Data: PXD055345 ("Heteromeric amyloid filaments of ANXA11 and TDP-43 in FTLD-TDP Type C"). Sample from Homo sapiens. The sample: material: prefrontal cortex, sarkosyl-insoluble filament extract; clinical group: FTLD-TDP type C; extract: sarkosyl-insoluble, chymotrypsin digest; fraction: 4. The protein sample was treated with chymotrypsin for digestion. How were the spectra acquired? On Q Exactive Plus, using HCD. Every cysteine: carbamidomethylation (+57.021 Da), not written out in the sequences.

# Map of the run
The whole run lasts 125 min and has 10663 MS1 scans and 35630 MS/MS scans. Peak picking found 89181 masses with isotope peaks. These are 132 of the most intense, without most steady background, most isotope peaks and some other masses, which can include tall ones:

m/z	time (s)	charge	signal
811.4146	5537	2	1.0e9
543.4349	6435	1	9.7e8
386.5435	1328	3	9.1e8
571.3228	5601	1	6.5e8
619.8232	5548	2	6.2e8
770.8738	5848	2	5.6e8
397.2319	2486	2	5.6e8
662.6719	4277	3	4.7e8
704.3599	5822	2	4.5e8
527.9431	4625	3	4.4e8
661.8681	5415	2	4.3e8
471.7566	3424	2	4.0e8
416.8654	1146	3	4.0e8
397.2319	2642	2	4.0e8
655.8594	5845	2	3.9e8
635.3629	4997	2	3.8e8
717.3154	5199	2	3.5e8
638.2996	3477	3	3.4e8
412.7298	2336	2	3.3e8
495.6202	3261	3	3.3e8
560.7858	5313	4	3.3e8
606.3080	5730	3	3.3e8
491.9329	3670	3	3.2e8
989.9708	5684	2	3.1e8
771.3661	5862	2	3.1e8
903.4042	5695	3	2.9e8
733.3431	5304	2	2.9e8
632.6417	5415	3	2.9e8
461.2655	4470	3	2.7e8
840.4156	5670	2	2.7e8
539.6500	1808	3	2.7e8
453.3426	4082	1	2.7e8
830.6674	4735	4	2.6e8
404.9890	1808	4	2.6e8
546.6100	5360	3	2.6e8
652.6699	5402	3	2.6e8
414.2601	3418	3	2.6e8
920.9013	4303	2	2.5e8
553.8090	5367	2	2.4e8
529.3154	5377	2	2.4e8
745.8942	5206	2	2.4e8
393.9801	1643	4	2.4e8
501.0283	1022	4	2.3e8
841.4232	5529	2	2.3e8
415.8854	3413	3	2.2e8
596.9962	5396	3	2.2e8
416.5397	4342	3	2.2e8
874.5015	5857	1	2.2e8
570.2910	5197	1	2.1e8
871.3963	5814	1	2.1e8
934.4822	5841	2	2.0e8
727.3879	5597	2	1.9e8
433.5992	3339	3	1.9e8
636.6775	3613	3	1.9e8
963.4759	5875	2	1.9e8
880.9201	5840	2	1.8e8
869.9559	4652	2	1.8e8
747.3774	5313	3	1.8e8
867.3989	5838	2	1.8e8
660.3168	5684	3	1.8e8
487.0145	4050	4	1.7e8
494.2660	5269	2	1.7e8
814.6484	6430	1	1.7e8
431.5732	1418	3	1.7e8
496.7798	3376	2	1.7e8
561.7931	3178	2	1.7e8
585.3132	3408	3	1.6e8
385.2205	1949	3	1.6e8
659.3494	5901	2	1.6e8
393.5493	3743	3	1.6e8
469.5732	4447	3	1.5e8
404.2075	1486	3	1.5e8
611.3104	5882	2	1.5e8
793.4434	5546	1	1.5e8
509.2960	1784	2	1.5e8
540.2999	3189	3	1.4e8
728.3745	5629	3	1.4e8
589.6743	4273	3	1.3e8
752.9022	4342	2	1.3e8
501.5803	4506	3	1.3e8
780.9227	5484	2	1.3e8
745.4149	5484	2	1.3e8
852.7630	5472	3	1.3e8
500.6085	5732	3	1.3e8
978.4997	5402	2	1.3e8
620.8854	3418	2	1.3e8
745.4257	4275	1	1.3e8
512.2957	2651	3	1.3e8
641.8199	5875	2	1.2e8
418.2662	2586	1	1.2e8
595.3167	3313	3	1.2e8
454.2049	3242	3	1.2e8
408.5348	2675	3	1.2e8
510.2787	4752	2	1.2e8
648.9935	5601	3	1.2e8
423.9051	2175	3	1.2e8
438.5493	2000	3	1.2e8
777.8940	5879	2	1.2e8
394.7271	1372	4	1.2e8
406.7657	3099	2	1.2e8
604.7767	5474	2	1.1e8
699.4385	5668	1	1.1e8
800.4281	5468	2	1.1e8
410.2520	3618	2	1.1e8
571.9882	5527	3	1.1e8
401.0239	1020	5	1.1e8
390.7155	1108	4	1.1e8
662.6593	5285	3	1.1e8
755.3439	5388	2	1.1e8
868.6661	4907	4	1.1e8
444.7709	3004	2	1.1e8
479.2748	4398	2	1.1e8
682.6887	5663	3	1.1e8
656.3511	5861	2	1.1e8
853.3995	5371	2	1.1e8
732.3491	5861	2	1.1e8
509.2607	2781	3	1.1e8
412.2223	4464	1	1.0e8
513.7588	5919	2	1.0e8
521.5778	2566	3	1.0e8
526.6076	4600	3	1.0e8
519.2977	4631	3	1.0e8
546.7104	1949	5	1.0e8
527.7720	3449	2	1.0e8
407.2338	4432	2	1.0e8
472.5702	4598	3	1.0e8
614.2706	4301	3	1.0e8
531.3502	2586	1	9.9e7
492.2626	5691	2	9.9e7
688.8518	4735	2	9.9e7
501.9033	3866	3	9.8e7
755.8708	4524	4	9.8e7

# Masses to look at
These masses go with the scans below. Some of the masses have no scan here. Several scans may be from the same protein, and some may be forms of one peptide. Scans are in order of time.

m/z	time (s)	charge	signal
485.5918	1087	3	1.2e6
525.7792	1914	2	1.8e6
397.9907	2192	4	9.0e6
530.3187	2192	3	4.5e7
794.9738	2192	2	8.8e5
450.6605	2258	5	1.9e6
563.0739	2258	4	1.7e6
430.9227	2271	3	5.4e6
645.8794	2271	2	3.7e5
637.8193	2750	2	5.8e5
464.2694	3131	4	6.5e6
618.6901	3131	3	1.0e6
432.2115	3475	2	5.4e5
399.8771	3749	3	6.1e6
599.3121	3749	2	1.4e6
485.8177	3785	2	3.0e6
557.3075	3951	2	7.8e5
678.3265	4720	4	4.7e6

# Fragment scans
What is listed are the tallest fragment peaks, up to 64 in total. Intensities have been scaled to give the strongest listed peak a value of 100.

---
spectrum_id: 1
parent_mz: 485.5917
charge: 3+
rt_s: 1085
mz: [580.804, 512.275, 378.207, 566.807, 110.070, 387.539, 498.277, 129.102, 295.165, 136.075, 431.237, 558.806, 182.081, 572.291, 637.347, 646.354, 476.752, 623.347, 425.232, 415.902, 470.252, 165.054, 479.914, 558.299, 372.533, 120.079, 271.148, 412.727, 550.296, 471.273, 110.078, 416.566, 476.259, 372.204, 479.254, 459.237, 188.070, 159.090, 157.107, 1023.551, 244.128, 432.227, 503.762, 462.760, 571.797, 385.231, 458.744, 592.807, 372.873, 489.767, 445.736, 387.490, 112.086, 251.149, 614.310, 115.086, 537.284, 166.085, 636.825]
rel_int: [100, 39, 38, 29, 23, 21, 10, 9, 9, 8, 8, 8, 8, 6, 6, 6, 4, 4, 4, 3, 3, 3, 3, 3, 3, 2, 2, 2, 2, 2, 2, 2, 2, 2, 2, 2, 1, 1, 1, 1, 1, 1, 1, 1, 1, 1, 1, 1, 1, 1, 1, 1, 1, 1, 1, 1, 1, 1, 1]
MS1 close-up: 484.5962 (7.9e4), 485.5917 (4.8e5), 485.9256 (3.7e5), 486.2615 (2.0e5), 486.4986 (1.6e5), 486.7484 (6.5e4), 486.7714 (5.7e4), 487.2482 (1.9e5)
Assigned peaks: {"110.070": "H immonium", "112.086": "R-NH3 immonium", "136.075": "Y immonium", "182.081": "y1", "251.149": "int HL", "271.148": "b2", "295.165": "y2", "412.727": "b7 2+", "432.227": "y3", "476.752": "b8 2+", "479.914": "prec-NH3 3+", "503.762": "b9-NH3 2+", "512.275": "b9 2+", "571.797": "b10-H2O 2+", "572.291": "b10-NH3 2+", "580.804": "b10 2+", "592.807": "y10 2+", "637.347": "b11 2+", "1023.551": "b9"}
Plausible peptides:
  RNPQTARQAHLY - 0.99
Source protein: Pyruvate kinase PKM (PKM, P14618)

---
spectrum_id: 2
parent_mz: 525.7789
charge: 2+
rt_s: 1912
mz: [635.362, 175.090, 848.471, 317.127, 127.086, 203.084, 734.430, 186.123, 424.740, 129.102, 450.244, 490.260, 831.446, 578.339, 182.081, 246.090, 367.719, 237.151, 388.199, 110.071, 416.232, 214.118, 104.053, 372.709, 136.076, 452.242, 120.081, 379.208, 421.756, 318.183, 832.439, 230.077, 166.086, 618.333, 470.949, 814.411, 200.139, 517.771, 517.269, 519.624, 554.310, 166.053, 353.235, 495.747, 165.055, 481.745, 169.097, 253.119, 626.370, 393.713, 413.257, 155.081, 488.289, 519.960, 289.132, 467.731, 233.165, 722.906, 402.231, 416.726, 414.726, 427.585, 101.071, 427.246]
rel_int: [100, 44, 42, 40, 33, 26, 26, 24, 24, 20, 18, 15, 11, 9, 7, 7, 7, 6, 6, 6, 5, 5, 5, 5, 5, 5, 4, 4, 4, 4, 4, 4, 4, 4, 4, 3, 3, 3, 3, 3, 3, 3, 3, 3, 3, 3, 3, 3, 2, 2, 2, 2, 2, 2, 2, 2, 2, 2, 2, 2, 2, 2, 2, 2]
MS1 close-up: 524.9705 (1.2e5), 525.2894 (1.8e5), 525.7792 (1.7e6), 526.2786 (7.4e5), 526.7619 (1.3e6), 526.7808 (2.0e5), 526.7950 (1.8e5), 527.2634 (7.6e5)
Assigned peaks: {"104.053": "M immonium", "120.081": "F immonium", "166.086": "y1", "175.090": "a2", "186.123": "int GK", "200.139": "int KA", "203.084": "b2", "214.118": "int NV", "246.090": "int MN", "289.132": "a3", "317.127": "b3", "318.183": "y6 2+", "367.719": "y7 2+", "379.208": "y3", "414.726": "b8 2+", "424.740": "y8 2+", "450.244": "y4", "481.745": "y9-NH3 2+", "490.260": "y9 2+", "517.269": "prec-NH3 2+", "517.771": "prec-NH3 2+ isotope", "578.339": "y5", "618.333": "y6-NH3", "635.362": "y6", "734.430": "y7", "831.446": "y8-NH3", "848.471": "y8"}
Plausible peptides:
  AMNVGKARGF - 0.99
Source protein: Pyruvate kinase PKM (PKM, P14618)

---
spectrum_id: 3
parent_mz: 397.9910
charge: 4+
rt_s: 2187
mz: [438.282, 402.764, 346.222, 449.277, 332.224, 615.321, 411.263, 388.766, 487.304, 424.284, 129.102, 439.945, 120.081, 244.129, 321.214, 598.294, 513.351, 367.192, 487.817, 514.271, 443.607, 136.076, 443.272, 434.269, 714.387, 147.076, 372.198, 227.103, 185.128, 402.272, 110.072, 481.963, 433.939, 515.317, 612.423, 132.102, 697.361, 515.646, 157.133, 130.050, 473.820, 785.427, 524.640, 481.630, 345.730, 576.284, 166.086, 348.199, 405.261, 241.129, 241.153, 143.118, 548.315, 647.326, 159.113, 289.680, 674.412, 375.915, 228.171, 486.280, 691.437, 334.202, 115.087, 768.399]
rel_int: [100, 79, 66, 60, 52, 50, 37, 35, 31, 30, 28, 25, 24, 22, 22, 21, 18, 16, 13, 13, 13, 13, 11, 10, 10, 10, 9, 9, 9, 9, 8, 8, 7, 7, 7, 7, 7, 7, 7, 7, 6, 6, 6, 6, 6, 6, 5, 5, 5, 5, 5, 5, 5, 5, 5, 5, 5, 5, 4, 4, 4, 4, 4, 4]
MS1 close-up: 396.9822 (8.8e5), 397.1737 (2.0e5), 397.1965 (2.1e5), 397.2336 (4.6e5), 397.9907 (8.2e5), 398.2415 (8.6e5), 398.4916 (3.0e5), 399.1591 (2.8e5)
Assigned peaks: {"130.050": "y1-NH3", "147.076": "y1", "157.133": "int IA-CO", "185.128": "int IA", "227.103": "y2-NH3", "241.153": "b4 2+", "244.129": "y2", "289.680": "b5 2+", "346.222": "b6 2+", "372.198": "int TRN", "402.764": "b7 2+", "411.263": "b11 3+", "438.282": "b8 2+", "449.277": "b12 3+", "481.630": "b13 3+", "481.963": "b13 3+ isotope", "487.817": "b9 2+", "514.271": "y4", "598.294": "y5-NH3", "615.321": "y5", "674.412": "b6-NH3", "691.437": "b6", "697.361": "y6-NH3", "714.387": "y6", "768.399": "y7-NH3", "785.427": "y7"}
Plausible peptides:
  RPRAPIIAVTRNPQ - 0.99
Source protein: Pyruvate kinase PKM (PKM, P14618)

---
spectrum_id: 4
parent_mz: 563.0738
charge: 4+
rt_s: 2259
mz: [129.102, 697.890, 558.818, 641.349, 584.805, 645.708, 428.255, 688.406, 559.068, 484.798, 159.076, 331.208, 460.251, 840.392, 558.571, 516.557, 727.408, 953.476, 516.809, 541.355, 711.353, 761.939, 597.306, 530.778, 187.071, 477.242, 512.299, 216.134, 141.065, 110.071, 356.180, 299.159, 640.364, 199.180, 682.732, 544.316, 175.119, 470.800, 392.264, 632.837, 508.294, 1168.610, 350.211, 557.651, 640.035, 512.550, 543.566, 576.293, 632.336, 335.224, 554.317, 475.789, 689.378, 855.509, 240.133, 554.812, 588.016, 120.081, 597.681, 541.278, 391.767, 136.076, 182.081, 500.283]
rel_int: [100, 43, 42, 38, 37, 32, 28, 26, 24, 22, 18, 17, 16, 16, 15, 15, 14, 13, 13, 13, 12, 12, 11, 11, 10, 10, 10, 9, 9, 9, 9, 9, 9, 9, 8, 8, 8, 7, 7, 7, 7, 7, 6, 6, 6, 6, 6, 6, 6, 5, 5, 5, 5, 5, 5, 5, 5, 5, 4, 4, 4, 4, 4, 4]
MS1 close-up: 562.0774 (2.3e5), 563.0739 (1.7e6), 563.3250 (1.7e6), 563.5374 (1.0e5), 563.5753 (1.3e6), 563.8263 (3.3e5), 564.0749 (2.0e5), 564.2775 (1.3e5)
Assigned peaks: {"110.071": "H immonium", "159.076": "a2", "175.119": "y1", "187.071": "b2", "216.134": "int SK", "299.159": "y5 2+", "331.208": "y3", "356.180": "y6 2+", "428.255": "b8 2+", "460.251": "y4", "475.789": "b9-H2O 2+", "477.242": "y8 2+", "484.798": "b9 2+", "500.283": "b5", "508.294": "y13 3+", "516.557": "y18 4+", "516.809": "y18 4+ isotope", "558.571": "prec-H2O 4+", "558.818": "prec-NH3 4+", "559.068": "prec-NH3 4+ isotope", "576.293": "y10-NH3 2+", "584.805": "y10 2+", "597.306": "y5", "632.837": "y11-NH3 2+", "640.364": "b17 3+", "641.349": "y11 2+", "645.708": "y17 3+", "688.406": "y18 3+", "689.378": "y12-NH3 2+", "697.890": "y12 2+", "711.353": "y6", "727.408": "b7", "761.939": "y13 2+", "840.392": "y7", "855.509": "b8", "953.476": "y8", "1168.610": "y10"}
Plausible peptides:
  GEKGKNIKIISKIENHEGVR - 0.99
Source protein: Pyruvate kinase PKM (PKM, P14618)

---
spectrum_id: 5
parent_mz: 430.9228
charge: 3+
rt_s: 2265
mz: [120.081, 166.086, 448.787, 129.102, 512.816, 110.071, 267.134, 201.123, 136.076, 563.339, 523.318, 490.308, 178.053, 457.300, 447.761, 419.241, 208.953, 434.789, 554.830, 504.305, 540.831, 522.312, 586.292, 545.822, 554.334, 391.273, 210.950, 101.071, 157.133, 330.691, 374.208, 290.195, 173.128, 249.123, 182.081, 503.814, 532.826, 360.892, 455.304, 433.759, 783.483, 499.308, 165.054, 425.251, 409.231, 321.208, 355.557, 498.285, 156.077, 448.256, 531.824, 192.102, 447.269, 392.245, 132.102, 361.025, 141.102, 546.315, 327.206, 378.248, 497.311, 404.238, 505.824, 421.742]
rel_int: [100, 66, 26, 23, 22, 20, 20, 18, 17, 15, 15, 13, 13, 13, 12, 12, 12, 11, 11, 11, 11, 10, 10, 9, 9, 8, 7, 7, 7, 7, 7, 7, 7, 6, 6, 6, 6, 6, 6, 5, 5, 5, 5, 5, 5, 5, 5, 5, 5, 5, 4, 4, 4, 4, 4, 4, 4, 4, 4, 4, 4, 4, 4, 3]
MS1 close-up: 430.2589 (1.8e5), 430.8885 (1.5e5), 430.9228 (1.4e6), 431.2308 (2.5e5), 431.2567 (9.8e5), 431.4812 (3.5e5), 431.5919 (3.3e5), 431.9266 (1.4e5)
Assigned peaks: {"101.071": "Q immonium", "120.081": "F immonium", "166.086": "y1", "201.123": "a2", "249.123": "y2-H2O", "267.134": "y2", "321.208": "b5 2+", "392.245": "b7 2+", "425.251": "prec-NH3 3+", "448.787": "b8 2+", "503.814": "b9-H2O 2+", "504.305": "b9-NH3 2+", "512.816": "b9 2+", "531.824": "y9 2+", "554.334": "b10-H2O 2+", "554.830": "b10-NH3 2+", "563.339": "b10 2+", "783.483": "b7"}
Plausible peptides:
  DIRKKAAIQTF - 0.99
Source protein: U5 small nuclear ribonucleoprotein 40 kDa protein (SNRNP40, Q96DI7)

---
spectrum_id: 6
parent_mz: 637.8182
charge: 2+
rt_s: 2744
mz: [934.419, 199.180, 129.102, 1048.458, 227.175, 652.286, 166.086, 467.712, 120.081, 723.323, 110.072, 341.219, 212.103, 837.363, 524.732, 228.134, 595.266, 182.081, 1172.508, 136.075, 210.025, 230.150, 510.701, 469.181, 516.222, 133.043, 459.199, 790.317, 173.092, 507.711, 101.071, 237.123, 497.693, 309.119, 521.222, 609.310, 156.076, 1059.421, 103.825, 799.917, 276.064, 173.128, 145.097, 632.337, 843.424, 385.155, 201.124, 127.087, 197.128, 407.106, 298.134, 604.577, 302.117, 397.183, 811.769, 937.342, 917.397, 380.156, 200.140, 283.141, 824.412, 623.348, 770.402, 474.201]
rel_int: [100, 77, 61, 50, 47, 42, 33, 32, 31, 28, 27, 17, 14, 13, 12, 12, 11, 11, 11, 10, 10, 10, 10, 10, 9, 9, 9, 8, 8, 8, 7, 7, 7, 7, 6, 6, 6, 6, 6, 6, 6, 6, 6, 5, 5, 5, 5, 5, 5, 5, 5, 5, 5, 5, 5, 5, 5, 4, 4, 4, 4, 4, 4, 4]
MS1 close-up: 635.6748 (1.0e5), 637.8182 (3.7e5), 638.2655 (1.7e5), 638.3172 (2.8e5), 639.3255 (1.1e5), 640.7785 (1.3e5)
Assigned peaks: {"133.043": "C(cam) immonium", "136.075": "Y immonium", "182.081": "y1", "199.180": "a2", "200.140": "int IN-CO", "212.103": "int NP", "227.175": "b2", "228.134": "int IN", "283.141": "int PNA", "341.219": "b3", "397.183": "int NPNA", "459.199": "y8-NH3 2+", "467.712": "y8 2+", "516.222": "y9-NH3 2+", "524.732": "y9 2+", "595.266": "y4", "623.348": "b6", "652.286": "y5", "723.323": "y6", "837.363": "y7", "917.397": "y8-NH3", "934.419": "y8", "1048.458": "y9"}
Plausible peptides:
  LINPNAGPCRY - 0.99
Source protein: Ubiquitin carboxyl-terminal hydrolase 15 (USP15, Q9Y4E8)

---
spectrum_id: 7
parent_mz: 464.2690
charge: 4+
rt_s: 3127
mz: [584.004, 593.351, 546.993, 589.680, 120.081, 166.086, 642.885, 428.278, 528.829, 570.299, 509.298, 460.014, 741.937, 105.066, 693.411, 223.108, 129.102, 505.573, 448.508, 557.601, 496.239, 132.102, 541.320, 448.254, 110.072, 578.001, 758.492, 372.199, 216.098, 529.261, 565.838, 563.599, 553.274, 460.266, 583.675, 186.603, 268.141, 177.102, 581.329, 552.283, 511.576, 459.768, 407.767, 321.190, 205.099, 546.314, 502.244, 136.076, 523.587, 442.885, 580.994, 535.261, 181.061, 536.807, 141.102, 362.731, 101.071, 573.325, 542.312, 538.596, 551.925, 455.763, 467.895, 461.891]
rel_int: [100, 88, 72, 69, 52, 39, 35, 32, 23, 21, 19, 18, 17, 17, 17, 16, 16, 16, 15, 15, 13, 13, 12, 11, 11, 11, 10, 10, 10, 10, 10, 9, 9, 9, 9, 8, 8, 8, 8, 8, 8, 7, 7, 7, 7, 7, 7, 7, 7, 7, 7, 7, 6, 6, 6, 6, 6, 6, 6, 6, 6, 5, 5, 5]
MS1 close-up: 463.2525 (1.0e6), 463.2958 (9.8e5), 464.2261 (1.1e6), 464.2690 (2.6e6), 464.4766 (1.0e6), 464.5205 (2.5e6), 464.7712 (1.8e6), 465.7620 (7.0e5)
Assigned peaks: {"101.071": "Q immonium", "132.102": "y1", "186.603": "b3 2+", "216.098": "b2", "372.199": "b3", "407.767": "y6 2+", "459.768": "prec-H2O 4+", "460.014": "prec-NH3 4+", "460.266": "prec-NH3 4+ isotope", "528.829": "y8 2+", "546.993": "y13 3+", "553.274": "b5-NH3", "570.299": "b5", "589.680": "y14 3+", "593.351": "y9 2+", "642.885": "y10 2+", "693.411": "y11 2+", "741.937": "y12 2+"}
Plausible peptides:
  SQRPTVEELRERKIL - 0.99
Source protein: Phosphatase and actin regulator 1 (PHACTR1, Q9C0D0)

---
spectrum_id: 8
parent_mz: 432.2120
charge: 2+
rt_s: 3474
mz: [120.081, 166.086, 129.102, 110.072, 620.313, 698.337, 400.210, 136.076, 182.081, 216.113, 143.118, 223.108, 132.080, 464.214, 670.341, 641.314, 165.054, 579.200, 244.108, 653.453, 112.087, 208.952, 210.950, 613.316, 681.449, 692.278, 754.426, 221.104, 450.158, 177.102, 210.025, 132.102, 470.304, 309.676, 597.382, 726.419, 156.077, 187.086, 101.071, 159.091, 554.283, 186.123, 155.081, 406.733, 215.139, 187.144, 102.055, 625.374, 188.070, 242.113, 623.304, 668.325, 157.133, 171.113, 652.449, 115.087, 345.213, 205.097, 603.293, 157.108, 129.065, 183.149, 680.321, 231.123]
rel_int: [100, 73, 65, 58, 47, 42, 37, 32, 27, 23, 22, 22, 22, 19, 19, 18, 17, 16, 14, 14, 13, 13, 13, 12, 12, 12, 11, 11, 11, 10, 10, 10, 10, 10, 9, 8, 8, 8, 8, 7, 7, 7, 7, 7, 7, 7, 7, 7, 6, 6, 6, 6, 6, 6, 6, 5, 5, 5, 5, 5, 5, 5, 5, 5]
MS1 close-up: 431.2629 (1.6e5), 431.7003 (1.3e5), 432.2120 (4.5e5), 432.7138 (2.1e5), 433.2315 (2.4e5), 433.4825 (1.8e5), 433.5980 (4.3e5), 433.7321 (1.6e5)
Assigned peaks: {"112.087": "R-NH3 immonium", "120.081": "F immonium", "155.081": "int PG", "159.091": "W immonium", "166.086": "y1", "205.097": "y2-H2O", "216.113": "a2", "223.108": "y2", "242.113": "int PGS", "244.108": "b2", "400.210": "b3", "464.214": "y5", "554.283": "b5", "603.293": "y6-NH3", "613.316": "a6", "620.313": "y6", "623.304": "b6-H2O", "641.314": "b6", "670.341": "a7", "680.321": "b7-H2O", "698.337": "b7"}
Plausible peptides:
  GWRPGSGF - 0.99
Source protein: Pyruvate kinase PKM (PKM, P14618)

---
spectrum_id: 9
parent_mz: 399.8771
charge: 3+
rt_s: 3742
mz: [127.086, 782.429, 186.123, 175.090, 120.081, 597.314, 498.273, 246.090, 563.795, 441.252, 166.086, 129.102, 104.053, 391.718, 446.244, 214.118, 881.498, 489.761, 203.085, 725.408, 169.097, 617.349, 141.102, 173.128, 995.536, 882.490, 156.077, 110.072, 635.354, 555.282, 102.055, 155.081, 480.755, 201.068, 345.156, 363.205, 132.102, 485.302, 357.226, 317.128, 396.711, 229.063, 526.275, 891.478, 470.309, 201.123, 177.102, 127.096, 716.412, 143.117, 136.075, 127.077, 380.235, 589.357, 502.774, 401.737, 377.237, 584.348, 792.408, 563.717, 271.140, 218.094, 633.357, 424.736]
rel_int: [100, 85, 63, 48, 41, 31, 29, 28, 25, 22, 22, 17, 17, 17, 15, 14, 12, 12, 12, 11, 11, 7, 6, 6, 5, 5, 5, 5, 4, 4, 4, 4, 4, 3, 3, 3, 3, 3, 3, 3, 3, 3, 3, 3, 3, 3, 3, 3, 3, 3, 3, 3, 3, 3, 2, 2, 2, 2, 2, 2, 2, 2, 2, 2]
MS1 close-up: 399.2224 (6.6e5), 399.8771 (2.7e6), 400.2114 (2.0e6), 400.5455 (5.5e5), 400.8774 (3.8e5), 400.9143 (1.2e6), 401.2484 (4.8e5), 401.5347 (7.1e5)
Relative to scan 2, this peptide measures about 147.07 Da heavier. Recurring here: scan 2's b2, b3 and y1. Moved by the same mass, divided by the ion's charge: that scan's y3 to 526.275 (y4 here), y4 to 597.314 (y5 here), y5 to 725.408 (y6 here), y6 to 782.429 (y7 here), y6 2+ to 391.718 (y7 2+ here).
Assigned peaks: {"104.053": "M immonium", "120.081": "F immonium", "166.086": "y1", "175.090": "a2", "186.123": "int GK", "203.085": "b2", "214.118": "int NV", "218.094": "int MN-CO", "246.090": "int MN", "271.140": "int NVG", "317.128": "b3", "345.156": "int MNV", "363.205": "y6 2+", "391.718": "y7 2+", "441.252": "y8 2+", "489.761": "y9-NH3 2+", "498.273": "y9 2+", "526.275": "y4", "555.282": "y10-NH3 2+", "563.795": "y10 2+", "597.314": "y5", "725.408": "y6", "782.429": "y7", "881.498": "y8", "995.536": "y9"}
Plausible peptides:
  AMNVGKARGFF - 0.99
Source protein: Pyruvate kinase PKM (PKM, P14618)

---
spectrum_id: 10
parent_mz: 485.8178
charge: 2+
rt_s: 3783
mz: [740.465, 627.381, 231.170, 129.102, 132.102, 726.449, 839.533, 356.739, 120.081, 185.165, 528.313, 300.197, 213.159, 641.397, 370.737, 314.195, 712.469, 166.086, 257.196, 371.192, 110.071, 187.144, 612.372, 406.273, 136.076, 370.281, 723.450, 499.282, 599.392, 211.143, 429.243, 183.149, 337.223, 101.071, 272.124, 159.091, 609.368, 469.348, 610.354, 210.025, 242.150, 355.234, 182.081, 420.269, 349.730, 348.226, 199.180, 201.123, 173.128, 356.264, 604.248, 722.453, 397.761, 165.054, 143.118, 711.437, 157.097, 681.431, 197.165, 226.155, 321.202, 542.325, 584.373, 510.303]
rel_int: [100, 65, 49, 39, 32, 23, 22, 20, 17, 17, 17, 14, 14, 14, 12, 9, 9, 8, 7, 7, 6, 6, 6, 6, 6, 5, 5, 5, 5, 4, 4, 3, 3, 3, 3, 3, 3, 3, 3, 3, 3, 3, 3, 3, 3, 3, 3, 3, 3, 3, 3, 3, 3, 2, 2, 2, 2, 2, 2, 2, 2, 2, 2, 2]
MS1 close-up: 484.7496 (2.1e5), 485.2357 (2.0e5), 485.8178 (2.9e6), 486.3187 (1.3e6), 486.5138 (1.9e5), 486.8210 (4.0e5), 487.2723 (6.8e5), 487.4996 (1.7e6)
Assigned peaks: {"132.102": "y1", "213.159": "y2-H2O", "231.170": "y2", "257.196": "b2", "272.124": "int GDV", "314.195": "b6 2+", "370.737": "b7 2+", "371.192": "int GDVV", "420.269": "b8 2+", "429.243": "b4", "510.303": "b5-H2O", "528.313": "b5", "609.368": "b6-H2O", "610.354": "b6-NH3", "627.381": "b6", "712.469": "a7", "722.453": "b7-H2O", "740.465": "b7", "839.533": "b8"}
Plausible peptides:
  KKGDVVIVL - 0.90
Source protein: Pyruvate kinase PKM (PKM, P14618)

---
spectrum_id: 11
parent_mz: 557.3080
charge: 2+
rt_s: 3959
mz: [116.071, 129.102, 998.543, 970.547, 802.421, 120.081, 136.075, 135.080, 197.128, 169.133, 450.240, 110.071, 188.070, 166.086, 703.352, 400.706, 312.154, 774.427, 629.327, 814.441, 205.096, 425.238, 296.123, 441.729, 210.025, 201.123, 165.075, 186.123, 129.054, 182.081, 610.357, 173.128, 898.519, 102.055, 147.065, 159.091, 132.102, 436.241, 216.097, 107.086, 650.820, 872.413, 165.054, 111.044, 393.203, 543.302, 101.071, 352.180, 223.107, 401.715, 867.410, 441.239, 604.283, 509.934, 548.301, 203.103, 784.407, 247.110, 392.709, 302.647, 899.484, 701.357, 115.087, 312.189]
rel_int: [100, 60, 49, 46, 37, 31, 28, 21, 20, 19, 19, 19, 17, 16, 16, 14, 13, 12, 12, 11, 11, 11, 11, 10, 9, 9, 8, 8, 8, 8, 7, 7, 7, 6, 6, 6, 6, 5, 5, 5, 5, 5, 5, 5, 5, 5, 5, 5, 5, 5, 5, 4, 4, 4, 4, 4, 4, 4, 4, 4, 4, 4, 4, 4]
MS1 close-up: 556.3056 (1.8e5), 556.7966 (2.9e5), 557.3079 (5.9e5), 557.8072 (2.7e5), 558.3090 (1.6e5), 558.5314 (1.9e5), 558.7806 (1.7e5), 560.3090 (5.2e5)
Assigned peaks: {"116.071": "y1", "197.128": "y2-H2O", "216.097": "b2", "302.647": "b5 2+", "312.189": "y3", "352.180": "b6 2+", "392.709": "b7-H2O 2+", "393.203": "b7-NH3 2+", "401.715": "b7 2+", "441.239": "b8-H2O 2+", "441.729": "b8-NH3 2+", "450.240": "b8 2+", "548.301": "prec-H2O 2+", "604.283": "b5", "703.352": "b6", "774.427": "a7", "784.407": "b7-H2O", "802.421": "b7", "898.519": "y8", "899.484": "b8", "970.547": "a9", "998.543": "b9"}
Plausible peptides:
  TNTMRVVPVP - 0.99
Source protein: Pyruvate kinase PKM (PKM, P14618)

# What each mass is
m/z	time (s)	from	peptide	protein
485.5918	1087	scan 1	RNPQTARQAHLY	PKM
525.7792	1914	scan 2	AMNVGKARGF	PKM
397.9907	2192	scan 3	RPRAPIIAVTRNPQ	PKM
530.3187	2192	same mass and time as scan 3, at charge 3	RPRAPIIAVTRNPQ	PKM
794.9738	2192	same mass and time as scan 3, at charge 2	RPRAPIIAVTRNPQ	PKM
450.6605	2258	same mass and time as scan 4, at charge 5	GEKGKNIKIISKIENHEGVR	PKM
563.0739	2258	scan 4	GEKGKNIKIISKIENHEGVR	PKM
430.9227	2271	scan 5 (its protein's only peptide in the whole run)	DIRKKAAIQTF	SNRNP40 (rests on one peptide)
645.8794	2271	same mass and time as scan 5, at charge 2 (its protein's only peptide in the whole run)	DIRKKAAIQTF	SNRNP40 (rests on one peptide)
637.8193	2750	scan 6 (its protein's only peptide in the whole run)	LINPNAGPCRY	USP15 (rests on one peptide)
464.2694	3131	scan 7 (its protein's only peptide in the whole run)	SQRPTVEELRERKIL	PHACTR1 (rests on one peptide)
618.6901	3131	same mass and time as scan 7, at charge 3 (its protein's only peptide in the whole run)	SQRPTVEELRERKIL	PHACTR1 (rests on one peptide)
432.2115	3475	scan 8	GWRPGSGF	PKM
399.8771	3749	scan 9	AMNVGKARGFF	PKM
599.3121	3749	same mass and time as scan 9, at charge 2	AMNVGKARGFF	PKM
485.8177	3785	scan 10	KKGDVVIVL	PKM
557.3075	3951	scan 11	TNTMRVVPVP	PKM
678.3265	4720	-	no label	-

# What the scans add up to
- Scans 1, 2, 3, 4, 8, 9, 10 and 11: 8 peptides of Pyruvate kinase PKM (PKM, P14618). These scans cover residues 259-278, 445-466, 493-512 and 514-531 of its 531 residues.